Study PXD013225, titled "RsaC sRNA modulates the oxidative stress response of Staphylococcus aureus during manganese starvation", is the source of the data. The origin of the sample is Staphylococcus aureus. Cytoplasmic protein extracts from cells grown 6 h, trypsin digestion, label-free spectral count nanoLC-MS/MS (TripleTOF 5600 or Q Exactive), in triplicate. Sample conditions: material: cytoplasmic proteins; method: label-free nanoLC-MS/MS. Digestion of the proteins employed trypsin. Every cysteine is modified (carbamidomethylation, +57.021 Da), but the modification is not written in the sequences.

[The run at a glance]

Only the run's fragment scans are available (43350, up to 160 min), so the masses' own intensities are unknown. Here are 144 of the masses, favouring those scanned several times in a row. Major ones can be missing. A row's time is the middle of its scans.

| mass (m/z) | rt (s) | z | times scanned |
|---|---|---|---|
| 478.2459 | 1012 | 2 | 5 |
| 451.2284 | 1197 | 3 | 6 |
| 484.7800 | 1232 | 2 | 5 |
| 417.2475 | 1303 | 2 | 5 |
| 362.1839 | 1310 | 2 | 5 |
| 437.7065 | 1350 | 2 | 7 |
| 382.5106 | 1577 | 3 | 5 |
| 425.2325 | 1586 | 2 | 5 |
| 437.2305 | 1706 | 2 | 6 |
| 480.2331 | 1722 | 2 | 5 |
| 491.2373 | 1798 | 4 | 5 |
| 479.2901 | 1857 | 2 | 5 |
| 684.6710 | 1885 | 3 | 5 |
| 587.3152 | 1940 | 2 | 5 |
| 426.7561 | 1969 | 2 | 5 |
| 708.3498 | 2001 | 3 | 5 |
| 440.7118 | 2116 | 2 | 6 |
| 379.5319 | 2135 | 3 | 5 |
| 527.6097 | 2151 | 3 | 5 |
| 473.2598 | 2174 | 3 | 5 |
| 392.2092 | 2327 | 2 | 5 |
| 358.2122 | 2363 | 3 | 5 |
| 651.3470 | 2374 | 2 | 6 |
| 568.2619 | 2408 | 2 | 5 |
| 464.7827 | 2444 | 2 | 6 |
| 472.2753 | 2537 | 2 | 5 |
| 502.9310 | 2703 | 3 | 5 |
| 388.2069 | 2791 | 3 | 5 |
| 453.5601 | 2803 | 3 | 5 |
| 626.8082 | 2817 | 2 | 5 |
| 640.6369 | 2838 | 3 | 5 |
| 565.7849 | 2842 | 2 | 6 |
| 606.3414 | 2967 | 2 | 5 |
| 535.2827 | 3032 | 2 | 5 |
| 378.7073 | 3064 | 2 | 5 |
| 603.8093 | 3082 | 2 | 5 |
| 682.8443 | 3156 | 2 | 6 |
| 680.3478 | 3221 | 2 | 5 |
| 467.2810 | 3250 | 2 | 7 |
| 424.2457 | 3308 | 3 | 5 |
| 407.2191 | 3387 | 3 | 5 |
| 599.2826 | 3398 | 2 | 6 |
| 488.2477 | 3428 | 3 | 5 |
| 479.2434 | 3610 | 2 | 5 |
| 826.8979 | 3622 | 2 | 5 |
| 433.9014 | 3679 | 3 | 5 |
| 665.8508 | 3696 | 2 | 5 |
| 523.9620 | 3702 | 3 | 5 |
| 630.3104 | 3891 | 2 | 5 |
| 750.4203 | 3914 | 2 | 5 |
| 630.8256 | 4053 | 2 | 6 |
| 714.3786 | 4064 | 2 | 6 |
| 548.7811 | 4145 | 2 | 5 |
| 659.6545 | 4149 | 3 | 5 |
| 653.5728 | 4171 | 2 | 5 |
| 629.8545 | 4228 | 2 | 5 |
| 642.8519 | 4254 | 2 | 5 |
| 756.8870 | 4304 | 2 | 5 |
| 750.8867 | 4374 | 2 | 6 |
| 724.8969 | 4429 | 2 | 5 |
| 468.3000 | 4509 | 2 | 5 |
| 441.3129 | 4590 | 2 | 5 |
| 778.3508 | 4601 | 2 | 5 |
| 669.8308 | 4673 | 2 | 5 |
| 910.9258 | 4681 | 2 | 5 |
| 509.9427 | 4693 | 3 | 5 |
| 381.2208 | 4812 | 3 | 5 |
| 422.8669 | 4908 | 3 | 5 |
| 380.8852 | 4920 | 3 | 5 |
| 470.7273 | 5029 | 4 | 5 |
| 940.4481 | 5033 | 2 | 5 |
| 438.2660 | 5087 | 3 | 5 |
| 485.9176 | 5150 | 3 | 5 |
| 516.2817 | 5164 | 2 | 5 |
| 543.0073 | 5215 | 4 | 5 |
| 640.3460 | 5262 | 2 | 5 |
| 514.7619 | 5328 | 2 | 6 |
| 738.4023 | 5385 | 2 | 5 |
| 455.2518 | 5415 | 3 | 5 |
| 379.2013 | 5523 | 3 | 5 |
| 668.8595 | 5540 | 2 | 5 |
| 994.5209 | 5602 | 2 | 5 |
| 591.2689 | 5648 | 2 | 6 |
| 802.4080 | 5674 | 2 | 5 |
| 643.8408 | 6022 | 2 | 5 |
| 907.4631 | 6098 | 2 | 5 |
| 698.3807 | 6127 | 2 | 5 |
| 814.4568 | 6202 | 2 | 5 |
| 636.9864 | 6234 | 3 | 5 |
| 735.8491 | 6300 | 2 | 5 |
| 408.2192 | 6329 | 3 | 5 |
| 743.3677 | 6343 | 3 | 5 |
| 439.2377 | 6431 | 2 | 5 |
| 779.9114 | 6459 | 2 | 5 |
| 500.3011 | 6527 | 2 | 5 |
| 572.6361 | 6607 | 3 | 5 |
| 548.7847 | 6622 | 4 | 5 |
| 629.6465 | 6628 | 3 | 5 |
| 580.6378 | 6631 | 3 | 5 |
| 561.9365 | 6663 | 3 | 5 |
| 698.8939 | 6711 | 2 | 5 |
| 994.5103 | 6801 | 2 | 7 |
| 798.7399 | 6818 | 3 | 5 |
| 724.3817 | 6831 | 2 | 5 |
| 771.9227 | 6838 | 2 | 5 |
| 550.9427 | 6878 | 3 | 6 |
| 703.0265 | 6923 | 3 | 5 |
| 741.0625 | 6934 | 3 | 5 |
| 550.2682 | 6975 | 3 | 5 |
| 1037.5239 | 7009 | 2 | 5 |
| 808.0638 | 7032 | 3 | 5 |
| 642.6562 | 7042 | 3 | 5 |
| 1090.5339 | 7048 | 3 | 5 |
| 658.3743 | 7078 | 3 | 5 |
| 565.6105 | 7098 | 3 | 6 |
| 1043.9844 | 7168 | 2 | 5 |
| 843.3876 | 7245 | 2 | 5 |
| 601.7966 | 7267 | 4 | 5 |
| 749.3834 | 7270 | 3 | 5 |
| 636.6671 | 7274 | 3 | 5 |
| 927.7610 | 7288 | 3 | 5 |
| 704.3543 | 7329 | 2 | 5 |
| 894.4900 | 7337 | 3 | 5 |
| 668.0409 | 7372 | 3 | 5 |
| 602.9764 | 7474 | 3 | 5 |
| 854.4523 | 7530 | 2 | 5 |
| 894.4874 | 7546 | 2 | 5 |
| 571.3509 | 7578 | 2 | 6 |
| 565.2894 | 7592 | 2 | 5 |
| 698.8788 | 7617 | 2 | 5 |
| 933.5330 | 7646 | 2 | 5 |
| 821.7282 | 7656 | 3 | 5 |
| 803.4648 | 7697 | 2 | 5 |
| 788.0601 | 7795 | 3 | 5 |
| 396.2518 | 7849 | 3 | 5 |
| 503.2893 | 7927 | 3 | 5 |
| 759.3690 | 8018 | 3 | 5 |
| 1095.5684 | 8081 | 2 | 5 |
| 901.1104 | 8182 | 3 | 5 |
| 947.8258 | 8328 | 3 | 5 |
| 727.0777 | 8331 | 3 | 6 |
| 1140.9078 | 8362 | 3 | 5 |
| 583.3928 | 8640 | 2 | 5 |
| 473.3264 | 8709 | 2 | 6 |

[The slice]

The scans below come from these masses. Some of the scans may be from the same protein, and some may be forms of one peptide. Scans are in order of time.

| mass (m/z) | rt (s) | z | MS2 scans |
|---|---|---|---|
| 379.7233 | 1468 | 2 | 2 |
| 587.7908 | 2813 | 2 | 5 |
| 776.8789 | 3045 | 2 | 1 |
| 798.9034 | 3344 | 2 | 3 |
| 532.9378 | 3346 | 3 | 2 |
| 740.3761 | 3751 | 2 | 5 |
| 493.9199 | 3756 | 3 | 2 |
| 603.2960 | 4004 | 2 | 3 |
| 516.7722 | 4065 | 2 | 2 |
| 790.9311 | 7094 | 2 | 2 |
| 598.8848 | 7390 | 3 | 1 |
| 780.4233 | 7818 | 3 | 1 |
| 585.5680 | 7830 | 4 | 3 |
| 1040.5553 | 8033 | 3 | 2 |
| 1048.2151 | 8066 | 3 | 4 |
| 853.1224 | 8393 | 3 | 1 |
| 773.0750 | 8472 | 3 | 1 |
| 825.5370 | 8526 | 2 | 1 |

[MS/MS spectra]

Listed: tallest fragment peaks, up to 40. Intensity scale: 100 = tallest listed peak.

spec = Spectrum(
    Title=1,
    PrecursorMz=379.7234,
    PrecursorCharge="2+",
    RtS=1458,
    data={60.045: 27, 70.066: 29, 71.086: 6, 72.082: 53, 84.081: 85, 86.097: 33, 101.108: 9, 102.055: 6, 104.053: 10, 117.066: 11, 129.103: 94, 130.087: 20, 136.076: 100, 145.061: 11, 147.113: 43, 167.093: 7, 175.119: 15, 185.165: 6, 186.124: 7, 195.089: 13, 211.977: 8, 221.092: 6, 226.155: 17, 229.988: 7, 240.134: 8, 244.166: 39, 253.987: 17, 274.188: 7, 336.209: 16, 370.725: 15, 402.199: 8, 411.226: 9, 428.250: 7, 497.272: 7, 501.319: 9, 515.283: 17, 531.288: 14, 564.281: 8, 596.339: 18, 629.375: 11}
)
Fragment assignments: 129.10 (y1-18), 84.08 (Imm-K-17), 147.11 (y1), 244.17 (y2), 86.10 (Imm-L/I), 70.07 (Imm-P), 60.05 (a1), 130.09 (y1-17), 515.28 (b5), 226.16 (y2-18), 336.21 (y6^2), 117.07 (a2), 145.06 (b2), 101.11 (Imm-K), 402.20 (b4), 497.27 (b5-18), 428.25 (int. GEKI), 102.06 (Imm-E)
Proposed peptide: SGEKIPK
Conf.: very strong

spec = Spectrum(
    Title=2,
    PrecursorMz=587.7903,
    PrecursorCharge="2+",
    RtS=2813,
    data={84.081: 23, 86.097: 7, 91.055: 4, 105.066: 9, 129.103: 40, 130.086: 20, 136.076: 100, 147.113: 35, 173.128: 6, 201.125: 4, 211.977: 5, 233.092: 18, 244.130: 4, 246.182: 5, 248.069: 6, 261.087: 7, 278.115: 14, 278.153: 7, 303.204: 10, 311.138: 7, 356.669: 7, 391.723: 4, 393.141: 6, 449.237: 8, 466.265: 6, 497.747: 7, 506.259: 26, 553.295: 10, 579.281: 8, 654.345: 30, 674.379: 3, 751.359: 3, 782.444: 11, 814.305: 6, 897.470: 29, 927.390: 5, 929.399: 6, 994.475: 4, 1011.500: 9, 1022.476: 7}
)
Fragment assignments: 136.08 (Imm-Y), 129.10 (y1-18), 147.11 (y1), 654.35 (y6), 897.47 (y8), 506.26 (y9^2), 84.08 (Imm-K-17), 130.09 (y1-17), 278.12 (b2), 782.44 (y7), 553.30 (y5), 303.20 (y3), 1011.50 (y9), 579.28 (precursor-17^2), 449.24 (y8^2), 497.75 (y9-17^2), 261.09 (b2-17), 929.40 (b8), 393.14 (b3), 466.27 (y4), 246.18 (y2), 244.13 (int. DK), 391.72 (y7^2), 994.48 (y9-17)
Proposed peptide: YNDKTSYGVK
Conf.: very strong

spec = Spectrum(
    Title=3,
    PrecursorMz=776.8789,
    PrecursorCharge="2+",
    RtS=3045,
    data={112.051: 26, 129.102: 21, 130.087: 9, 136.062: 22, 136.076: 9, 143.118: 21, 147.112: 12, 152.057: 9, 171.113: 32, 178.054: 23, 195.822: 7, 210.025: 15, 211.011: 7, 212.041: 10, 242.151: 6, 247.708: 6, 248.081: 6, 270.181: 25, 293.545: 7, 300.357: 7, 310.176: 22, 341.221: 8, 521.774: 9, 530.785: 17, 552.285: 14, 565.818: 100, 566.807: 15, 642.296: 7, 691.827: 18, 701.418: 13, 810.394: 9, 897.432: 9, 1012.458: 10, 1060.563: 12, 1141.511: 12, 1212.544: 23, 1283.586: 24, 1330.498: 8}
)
Fragment assignments: 171.11 (b2), 270.18 (b3), 1283.59 (y12), 1212.54 (y11), 310.18 (y2), 143.12 (a2), 129.10 (y1-18), 691.83 (y13^2), 147.11 (y1), 1141.51 (y10), 1012.46 (y9), 130.09 (y1-17), 897.43 (y8), 136.08 (Imm-Y), 810.39 (y7), 341.22 (b4), 642.30 (y12^2), 242.15 (int. VAA)
Proposed peptide: AVVAAEDSGKAEDYK
Conf.: very strong

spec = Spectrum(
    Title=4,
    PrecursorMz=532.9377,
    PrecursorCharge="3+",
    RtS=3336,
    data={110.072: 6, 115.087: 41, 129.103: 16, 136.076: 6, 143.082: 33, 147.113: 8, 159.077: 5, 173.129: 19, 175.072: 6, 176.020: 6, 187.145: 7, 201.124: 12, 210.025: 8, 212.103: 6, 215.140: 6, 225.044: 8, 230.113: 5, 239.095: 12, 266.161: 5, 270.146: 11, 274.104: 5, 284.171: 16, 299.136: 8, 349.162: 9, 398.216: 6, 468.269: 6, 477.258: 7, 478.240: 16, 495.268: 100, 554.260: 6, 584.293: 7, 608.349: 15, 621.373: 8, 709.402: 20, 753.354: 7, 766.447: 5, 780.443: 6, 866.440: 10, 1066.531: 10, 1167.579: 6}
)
Fragment assignments: 495.27 (y4), 115.09 (a2), 143.08 (b2), 709.40 (y6), 173.13 (int. SL-28), 478.24 (y4-17), 284.17 (y2), 129.10 (y1-18), 608.35 (y5), 201.12 (int. SL), 1066.53 (y10), 349.16 (int. PNH), 299.14 (b4-18), 147.11 (y1), 477.26 (y4-18), 584.29 (y11^2), 187.15 (int. LT-28), 110.07 (Imm-H), 780.44 (y7), 398.22 (y3), 175.07 (int. SS), 215.14 (int. LT), 212.10 (b3-18), 1167.58 (y11), 159.08 (int. AS), 266.16 (y2-18), 274.10 (int. TGD), 230.11 (b3)
Proposed peptide: AASSLTGDNATIPNHK
Conf.: very strong

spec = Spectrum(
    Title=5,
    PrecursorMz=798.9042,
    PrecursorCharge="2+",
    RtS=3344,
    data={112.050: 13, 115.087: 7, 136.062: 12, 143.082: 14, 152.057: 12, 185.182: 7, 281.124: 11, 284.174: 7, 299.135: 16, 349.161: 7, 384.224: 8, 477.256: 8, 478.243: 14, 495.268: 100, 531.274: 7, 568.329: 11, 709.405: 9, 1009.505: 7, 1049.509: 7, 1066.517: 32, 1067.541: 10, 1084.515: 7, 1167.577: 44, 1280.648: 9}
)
The same neutral mass as scan 4, in a different charge state and at about the same time. The peaks in common include that scan's b2, y2, y4, y6, y10 and y11.
Fragment assignments: 495.27 (y4), 1167.58 (y11), 1066.52 (y10), 299.14 (b4-18), 478.24 (y4-17), 143.08 (b2), 1280.65 (y12), 709.41 (y6), 477.26 (y4-18), 1009.51 (y9), 349.16 (int. PNH), 115.09 (a2), 284.17 (y2), 1049.51 (y10-17), 531.27 (b6), 1084.52 (b12-18)
Proposed peptide: AASSLTGDNATIPNHK
Conf.: very strong

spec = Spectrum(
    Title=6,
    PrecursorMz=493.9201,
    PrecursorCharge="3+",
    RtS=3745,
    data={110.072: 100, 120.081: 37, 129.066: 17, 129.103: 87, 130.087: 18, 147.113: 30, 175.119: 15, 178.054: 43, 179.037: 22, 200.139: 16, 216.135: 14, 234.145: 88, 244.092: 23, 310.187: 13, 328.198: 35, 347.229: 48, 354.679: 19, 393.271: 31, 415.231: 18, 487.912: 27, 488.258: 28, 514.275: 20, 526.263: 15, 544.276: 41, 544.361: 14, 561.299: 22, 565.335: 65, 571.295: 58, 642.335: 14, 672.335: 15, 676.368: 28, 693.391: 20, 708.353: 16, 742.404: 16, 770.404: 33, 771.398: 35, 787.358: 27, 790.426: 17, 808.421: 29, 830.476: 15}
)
Fragment assignments: 234.15 (y2), 129.10 (y1-18), 565.34 (y5), 347.23 (y3), 544.28 (b5), 120.08 (Imm-F), 328.20 (b3), 147.11 (y1), 808.42 (y7), 676.37 (y6-17), 487.91 (precursor-18^3), 787.36 (b7), 244.09 (int. QD), 693.39 (y6), 415.23 (b4), 130.09 (y1-17), 200.14 (b2), 672.34 (b6), 526.26 (b5-18), 216.14 (y2-18), 310.19 (b3-18)
Proposed peptide: KAQSEQDQAFLSK
Conf.: very strong
Probably co-isolated: RPYAPGQHGPNQR, charge 3, m/z 493.25; its peaks: 175.12 (y1), 488.26 (b4), 514.28 (y4), 571.30 (y5), 642.34 (b6), 708.35 (y6)

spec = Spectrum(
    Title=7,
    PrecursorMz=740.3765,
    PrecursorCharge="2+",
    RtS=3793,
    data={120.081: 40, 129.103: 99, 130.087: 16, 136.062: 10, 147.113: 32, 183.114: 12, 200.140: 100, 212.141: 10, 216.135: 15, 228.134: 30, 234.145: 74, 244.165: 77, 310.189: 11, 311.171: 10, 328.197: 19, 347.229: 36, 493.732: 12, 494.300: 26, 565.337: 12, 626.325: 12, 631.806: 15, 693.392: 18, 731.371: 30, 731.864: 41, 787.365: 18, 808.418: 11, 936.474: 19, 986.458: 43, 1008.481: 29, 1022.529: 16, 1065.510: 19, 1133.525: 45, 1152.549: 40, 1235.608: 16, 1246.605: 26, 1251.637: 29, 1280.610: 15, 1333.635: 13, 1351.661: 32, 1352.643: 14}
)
Same neutral mass as scan 6, at another charge. Shared peaks include scan 6's b3, b7, y1, y2, y3, y5, y6 and y7.
Fragment assignments: 200.14 (b2), 129.10 (y1-18), 234.15 (y2), 1133.53 (b10), 986.46 (b9), 731.86 (precursor-17^2), 120.08 (Imm-F), 1152.55 (y10), 347.23 (y3), 147.11 (y1), 1351.66 (y12), 731.37 (precursor-18^2), 1246.61 (b11), 494.30 (y4), 1065.51 (y9), 936.47 (y8), 328.20 (b3), 693.39 (y6), 787.37 (b7), 130.09 (y1-17), 1280.61 (y11), 216.14 (y2-18), 631.81 (y11-18^2), 1333.64 (b12), 493.73 (b9^2), 183.11 (b2-17), 565.34 (y5), 808.42 (y7), 310.19 (b3-18), 311.17 (b3-17)
Proposed peptide: KAQSEQDQAFLSK
Conf.: very strong

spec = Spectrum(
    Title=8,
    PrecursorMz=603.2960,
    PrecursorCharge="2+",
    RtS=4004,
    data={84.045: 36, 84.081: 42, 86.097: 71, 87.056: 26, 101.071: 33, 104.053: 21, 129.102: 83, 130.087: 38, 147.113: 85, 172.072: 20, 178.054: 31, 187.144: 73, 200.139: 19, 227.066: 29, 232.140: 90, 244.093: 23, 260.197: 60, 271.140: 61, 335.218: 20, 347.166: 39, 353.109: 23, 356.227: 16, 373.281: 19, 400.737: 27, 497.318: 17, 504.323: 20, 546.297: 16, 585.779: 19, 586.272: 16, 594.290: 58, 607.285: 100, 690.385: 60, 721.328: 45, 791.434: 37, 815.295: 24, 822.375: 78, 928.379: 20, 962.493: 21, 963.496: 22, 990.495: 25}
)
Fragment assignments: 147.11 (y1), 129.10 (y1-18), 86.10 (Imm-L/I), 260.20 (y2), 690.39 (y6), 594.29 (precursor-18^2), 84.08 (Imm-K-17), 130.09 (y1-17), 791.43 (y7), 84.05 (Imm-E-18), 101.07 (a1), 227.07 (b2-17), 87.06 (Imm-N), 815.30 (b8-18), 244.09 (b2), 963.50 (y9 iso1), 104.05 (Imm-M), 962.49 (y9), 504.32 (y4), 928.38 (b9-18), 373.28 (y3)
Proposed peptide: QDGNTGEMILK
Conf.: very strong

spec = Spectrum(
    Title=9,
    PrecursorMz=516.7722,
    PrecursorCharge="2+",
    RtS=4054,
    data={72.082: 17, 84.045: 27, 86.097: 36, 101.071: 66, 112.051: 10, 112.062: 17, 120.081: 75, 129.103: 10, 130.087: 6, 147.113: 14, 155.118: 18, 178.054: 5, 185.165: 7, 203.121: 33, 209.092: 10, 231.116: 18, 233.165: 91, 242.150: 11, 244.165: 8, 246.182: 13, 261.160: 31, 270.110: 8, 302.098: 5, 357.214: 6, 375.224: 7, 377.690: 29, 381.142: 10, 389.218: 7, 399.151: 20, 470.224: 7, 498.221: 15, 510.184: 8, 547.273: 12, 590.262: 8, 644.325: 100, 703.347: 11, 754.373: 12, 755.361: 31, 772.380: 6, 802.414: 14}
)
Fragment assignments: 644.33 (y6), 233.17 (a2), 120.08 (Imm-F), 101.07 (Imm-Q), 86.10 (Imm-L/I), 755.36 (y7-17), 261.16 (b2), 377.69 (y7-18^2), 84.05 (Imm-E-18), 399.15 (int. PGDE), 72.08 (Imm-V), 498.22 (int. PGDEV), 147.11 (y1), 246.18 (y2), 547.27 (y5), 754.37 (y7-18), 242.15 (int. LQ), 129.10 (y1-18), 270.11 (int. PGD), 389.22 (b3), 375.22 (y3), 357.21 (y3-18), 130.09 (y1-17), 772.38 (y7), 302.10 (int. GDE)
Proposed peptide: FLQPGDEVK
Conf.: very strong

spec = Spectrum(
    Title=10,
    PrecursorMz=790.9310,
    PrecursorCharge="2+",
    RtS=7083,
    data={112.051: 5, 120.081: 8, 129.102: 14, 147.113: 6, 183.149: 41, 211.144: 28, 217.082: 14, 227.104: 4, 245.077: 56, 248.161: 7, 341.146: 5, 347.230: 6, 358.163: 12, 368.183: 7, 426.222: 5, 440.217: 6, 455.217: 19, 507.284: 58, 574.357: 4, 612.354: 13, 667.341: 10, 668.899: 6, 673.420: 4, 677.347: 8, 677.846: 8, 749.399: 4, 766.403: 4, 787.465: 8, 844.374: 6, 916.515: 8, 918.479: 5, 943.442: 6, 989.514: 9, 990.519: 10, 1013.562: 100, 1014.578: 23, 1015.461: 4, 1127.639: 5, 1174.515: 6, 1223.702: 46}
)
Fragment assignments: 1013.56 (y9), 507.28 (y9^2), 245.08 (b2), 1223.70 (y11), 183.15 (int. LP-28), 211.14 (int. LP), 455.22 (b4), 217.08 (a2), 129.10 (y1-18), 612.35 (y11^2), 358.16 (b3), 667.34 (int. PENVNI), 916.52 (y8), 787.47 (y7), 248.16 (y2), 668.90 (y12^2), 147.11 (y1), 347.23 (y3), 440.22 (int. PENV), 341.15 (int. PEN), 227.10 (int. PE), 574.36 (y5), 673.42 (y6)
Proposed peptide: DELPLPENVNIVTK
Conf.: very strong

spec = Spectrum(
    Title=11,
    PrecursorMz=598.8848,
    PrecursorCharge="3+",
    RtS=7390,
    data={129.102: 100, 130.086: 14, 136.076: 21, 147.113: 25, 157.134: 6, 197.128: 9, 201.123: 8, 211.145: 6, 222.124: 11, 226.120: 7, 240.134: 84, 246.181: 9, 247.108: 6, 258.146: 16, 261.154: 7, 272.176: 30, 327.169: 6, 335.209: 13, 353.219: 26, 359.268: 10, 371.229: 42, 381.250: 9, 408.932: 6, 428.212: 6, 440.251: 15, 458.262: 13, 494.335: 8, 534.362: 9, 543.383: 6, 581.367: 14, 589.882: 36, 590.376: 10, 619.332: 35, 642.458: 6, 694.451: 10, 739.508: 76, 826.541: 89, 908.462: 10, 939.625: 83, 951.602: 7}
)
Fragment assignments: none made
Proposed peptide: none found

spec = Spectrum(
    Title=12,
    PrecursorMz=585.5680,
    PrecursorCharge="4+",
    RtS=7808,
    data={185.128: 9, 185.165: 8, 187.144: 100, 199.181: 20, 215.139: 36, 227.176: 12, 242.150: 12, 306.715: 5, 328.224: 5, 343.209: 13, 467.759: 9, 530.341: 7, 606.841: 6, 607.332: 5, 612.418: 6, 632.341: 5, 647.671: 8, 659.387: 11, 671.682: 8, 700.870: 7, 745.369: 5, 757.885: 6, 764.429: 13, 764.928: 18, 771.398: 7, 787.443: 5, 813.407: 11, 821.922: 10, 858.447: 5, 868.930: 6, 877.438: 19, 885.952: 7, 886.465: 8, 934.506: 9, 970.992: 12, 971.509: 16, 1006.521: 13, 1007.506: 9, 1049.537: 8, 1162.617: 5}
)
Fragment assignments: 187.14 (a2), 215.14 (b2), 199.18 (int. LL-28), 877.44 (y14-17^2), 1006.52 (y17^2), 227.18 (int. LL), 970.99 (y16^2), 242.15 (int. LQ), 813.41 (y13-17^2), 659.39 (y5), 821.92 (y13^2), 185.13 (int. LA), 467.76 (y7^2), 934.51 (y7), 1049.54 (y8), 647.67 (y16^3), 885.95 (y14^2), 700.87 (y11^2), 530.34 (y4), 757.89 (y12^2), 1162.62 (y9), 787.44 (y6), 632.34 (y10^2), 328.22 (b3)
Proposed peptide: TLLAGLQQNHTLDFQEQVRK
Conf.: very strong

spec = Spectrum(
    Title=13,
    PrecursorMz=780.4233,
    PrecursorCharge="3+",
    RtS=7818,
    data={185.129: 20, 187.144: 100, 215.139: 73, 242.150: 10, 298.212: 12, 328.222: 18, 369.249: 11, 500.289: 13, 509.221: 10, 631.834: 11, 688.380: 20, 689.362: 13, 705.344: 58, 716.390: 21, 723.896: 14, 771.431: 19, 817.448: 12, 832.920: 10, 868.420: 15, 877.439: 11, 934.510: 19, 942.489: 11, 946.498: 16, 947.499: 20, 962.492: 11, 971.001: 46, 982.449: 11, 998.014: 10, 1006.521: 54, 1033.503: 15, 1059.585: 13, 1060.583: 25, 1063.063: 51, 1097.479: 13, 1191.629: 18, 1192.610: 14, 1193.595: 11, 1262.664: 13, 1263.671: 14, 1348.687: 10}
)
Same neutral mass as scan 12, in a different charge state and at about the same time. The peaks in common include that scan's b2, b3, y7, y16^2 and y17^2.
Fragment assignments: 187.14 (a2), 215.14 (b2), 1006.52 (y17^2), 1063.06 (y18^2), 971.00 (y16^2), 185.13 (int. LA), 934.51 (y7), 328.22 (b3), 1263.67 (y10), 298.21 (int. LLA), 962.49 (y16-17^2), 877.44 (y14-17^2), 942.49 (y15^2), 998.01 (y17-17^2), 242.15 (int. LQ)
Proposed peptide: TLLAGLQQNHTLDFQEQVRK
Conf.: strong

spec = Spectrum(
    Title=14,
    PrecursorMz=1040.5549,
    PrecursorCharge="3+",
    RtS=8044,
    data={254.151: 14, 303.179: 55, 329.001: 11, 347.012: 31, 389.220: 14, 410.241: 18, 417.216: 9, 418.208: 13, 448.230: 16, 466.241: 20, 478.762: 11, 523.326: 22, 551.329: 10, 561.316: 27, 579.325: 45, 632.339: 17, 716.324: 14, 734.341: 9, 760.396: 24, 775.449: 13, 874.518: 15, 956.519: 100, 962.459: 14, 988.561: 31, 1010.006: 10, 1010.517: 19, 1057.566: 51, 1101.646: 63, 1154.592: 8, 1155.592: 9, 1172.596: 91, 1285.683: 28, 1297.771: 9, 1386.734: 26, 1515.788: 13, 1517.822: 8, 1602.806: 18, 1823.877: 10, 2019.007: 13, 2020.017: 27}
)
Fragment assignments: 956.52 (y8), 1172.60 (y10), 1101.65 (b10), 303.18 (y2), 1057.57 (y9), 579.33 (b5), 988.56 (b9), 1285.68 (y11), 2020.02 (y18 iso1), 561.32 (b5-18), 1386.73 (y12), 760.40 (y6), 523.33 (int. PVVNI), 466.24 (b4), 1010.52 (y18^2 iso1), 1602.81 (y14), 410.24 (int. PVVN), 632.34 (y5), 448.23 (b4-18), 874.52 (b8), 254.15 (int. PVG), 2019.01 (y18), 418.21 (y3), 1515.79 (y13), 775.45 (b7), 478.76 (y8^2), 1010.01 (y18^2), 551.33 (b10^2), 1155.59 (y10-18 iso1), 417.22 (int. PVGY), 1297.77 (b12), 1154.59 (y10-18)
Proposed peptide: INHTIPVVNIPVGYSETIDTPVQTLDQR
Conf.: very strong

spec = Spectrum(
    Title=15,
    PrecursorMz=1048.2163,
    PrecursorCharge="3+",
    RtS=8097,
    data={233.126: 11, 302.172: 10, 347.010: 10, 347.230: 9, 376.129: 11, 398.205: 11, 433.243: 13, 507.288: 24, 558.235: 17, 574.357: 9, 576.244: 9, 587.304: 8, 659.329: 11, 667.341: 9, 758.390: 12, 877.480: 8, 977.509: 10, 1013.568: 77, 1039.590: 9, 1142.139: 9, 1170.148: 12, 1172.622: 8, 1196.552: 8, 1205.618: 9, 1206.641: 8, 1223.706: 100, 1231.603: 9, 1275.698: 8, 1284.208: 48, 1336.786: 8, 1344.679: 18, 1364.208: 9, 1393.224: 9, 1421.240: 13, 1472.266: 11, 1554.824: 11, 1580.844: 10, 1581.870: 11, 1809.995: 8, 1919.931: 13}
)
Relative to scan 10, the neutral mass is about 1561.78 Da heavier. Shared peaks include scan 10's y3, y5, y9, y9^2 and y11. Moved by the same mass: that scan's b3 to 1919.93 (b18 here).
Fragment assignments: 1223.71 (y11), 1013.57 (y9), 1284.21 (y23^2), 507.29 (y9^2), 558.24 (b6-18), 1919.93 (b18), 1421.24 (y26^2), 1170.15 (y21^2), 659.33 (int. PMGPYI), 398.21 (b5-18), 376.13 (int. TGGC), 302.17 (b3), 1580.84 (y14), 576.24 (b6), 574.36 (y5), 667.34 (int. PENVNI), 347.23 (y3), 1364.21 (y24^2), 1275.70 (y23-17^2), 1810.00 (y16), 1336.79 (y12)
Proposed peptide: SLTGGCPMGPYIVTKDELPLPENVNIVTK
Conf.: strong

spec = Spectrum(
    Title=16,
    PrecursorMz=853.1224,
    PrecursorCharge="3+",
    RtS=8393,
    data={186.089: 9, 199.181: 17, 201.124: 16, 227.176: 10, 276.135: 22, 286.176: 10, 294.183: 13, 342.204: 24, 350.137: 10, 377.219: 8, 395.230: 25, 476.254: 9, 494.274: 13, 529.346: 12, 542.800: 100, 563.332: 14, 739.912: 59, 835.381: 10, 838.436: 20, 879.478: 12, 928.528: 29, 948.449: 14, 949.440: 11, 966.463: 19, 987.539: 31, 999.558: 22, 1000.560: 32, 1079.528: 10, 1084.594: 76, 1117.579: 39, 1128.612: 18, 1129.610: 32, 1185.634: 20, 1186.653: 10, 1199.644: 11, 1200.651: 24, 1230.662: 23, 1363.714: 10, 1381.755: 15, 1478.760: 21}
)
Fragment assignments: 542.80 (y10^2), 1084.59 (y10), 739.91 (y14^2), 987.54 (y9), 395.23 (int. PPVT), 276.14 (int. AFG), 1185.63 (y11), 966.46 (b8), 201.12 (b2), 1381.76 (y13), 563.33 (y5), 948.45 (b8-18), 294.18 (int. PPV), 494.27 (y9^2), 949.44 (b8-17)
Proposed peptide: ISFNDIEFLPPVTPPNNVIAFGR
Conf.: strong

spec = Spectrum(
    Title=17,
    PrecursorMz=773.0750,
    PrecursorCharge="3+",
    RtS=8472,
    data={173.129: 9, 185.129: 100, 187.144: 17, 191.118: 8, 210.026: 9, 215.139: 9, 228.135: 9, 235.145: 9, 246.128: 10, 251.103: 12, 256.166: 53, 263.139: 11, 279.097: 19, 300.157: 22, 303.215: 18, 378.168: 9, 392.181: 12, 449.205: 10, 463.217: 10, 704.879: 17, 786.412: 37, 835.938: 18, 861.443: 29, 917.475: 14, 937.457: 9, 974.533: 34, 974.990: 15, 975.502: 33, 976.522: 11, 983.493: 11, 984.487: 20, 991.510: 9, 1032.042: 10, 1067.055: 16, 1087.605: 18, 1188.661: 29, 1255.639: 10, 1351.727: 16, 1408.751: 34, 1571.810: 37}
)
Fragment assignments: 185.13 (b2), 256.17 (b3), 786.41 (y13^2), 1571.81 (y13), 1408.75 (y12), 974.53 (y8), 1188.66 (y10), 861.44 (y7), 300.16 (int. ALD), 279.10 (int. DY), 835.94 (y14^2), 303.22 (y2), 1087.61 (y9), 704.88 (y12^2), 187.14 (int. TI-28), 1067.06 (y18^2), 1351.73 (y11), 974.99 (y16^2), 917.48 (y15^2), 251.10 (int. DY-28), 392.18 (int. LDY), 263.14 (int. YV), 463.22 (int. ALDY), 235.15 (int. YV-28), 228.14 (int. IN), 378.17 (int. DYV), 215.14 (int. TI)
Proposed peptide: ALALDYVYGYTIINDITDRK
Conf.: very strong

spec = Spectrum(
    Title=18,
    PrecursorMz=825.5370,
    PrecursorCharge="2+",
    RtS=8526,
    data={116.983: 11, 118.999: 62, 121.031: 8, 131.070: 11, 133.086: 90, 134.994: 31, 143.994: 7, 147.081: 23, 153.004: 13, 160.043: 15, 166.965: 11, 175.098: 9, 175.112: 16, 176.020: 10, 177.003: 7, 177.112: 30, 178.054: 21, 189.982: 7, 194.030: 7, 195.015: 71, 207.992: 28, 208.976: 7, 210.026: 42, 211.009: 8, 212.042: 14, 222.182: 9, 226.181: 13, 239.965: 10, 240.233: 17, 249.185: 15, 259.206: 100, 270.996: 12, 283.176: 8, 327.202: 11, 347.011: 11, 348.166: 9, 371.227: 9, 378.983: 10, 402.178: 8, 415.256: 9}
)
Fragment assignments: none made
Proposed peptide: not identified

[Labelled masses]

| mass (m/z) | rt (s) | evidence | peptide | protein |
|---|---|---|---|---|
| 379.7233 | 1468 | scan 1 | SGEKIPK | SAV0968 |
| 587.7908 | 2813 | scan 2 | YNDKTSYGVK | SAV0968 |
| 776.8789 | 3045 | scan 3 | AVVAAEDSGKAEDYK | SAV0968 |
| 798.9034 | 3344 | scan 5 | AASSLTGDNATIPNHK | SAV0968 |
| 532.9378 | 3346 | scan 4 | AASSLTGDNATIPNHK | SAV0968 |
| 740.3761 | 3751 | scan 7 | KAQSEQDQAFLSK | SAV0968 |
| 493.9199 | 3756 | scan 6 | KAQSEQDQAFLSK | SAV0968 |
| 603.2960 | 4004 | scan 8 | QDGNTGEMILK | SAV0968 |
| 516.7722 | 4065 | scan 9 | FLQPGDEVK | SAV0968 |
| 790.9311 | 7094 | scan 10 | DELPLPENVNIVTK | SAV0968 |
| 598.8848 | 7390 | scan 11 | unlabelled | - |
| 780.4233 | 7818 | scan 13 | TLLAGLQQNHTLDFQEQVRK | SAV0968 |
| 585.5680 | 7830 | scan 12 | TLLAGLQQNHTLDFQEQVRK | SAV0968 |
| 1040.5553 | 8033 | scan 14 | INHTIPVVNIPVGYSETIDTPVQTLDQR | Glycosyltransferase (A0A641A676) |
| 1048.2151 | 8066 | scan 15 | SLTGGCPMGPYIVTKDELPLPENVNIVTK | SAV0968 |
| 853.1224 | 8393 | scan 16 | ISFNDIEFLPPVTPPNNVIAFGR | SAV0968 |
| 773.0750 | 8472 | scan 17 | ALALDYVYGYTIINDITDRK | SAV0968 |
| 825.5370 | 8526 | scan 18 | unlabelled | - |

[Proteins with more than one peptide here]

- Scans 1, 2, 3, 4, 5, 6, 7, 8, 9, 10, 12, 13, 15, 16 and 17: 12 peptides of Uncharacterized protein SAV0968 (SAV0968, Q99VC2). These scans cover residues 8-17, 43-100, 122-137, 156-223, 230-240 and 277-285 of its 300 residues.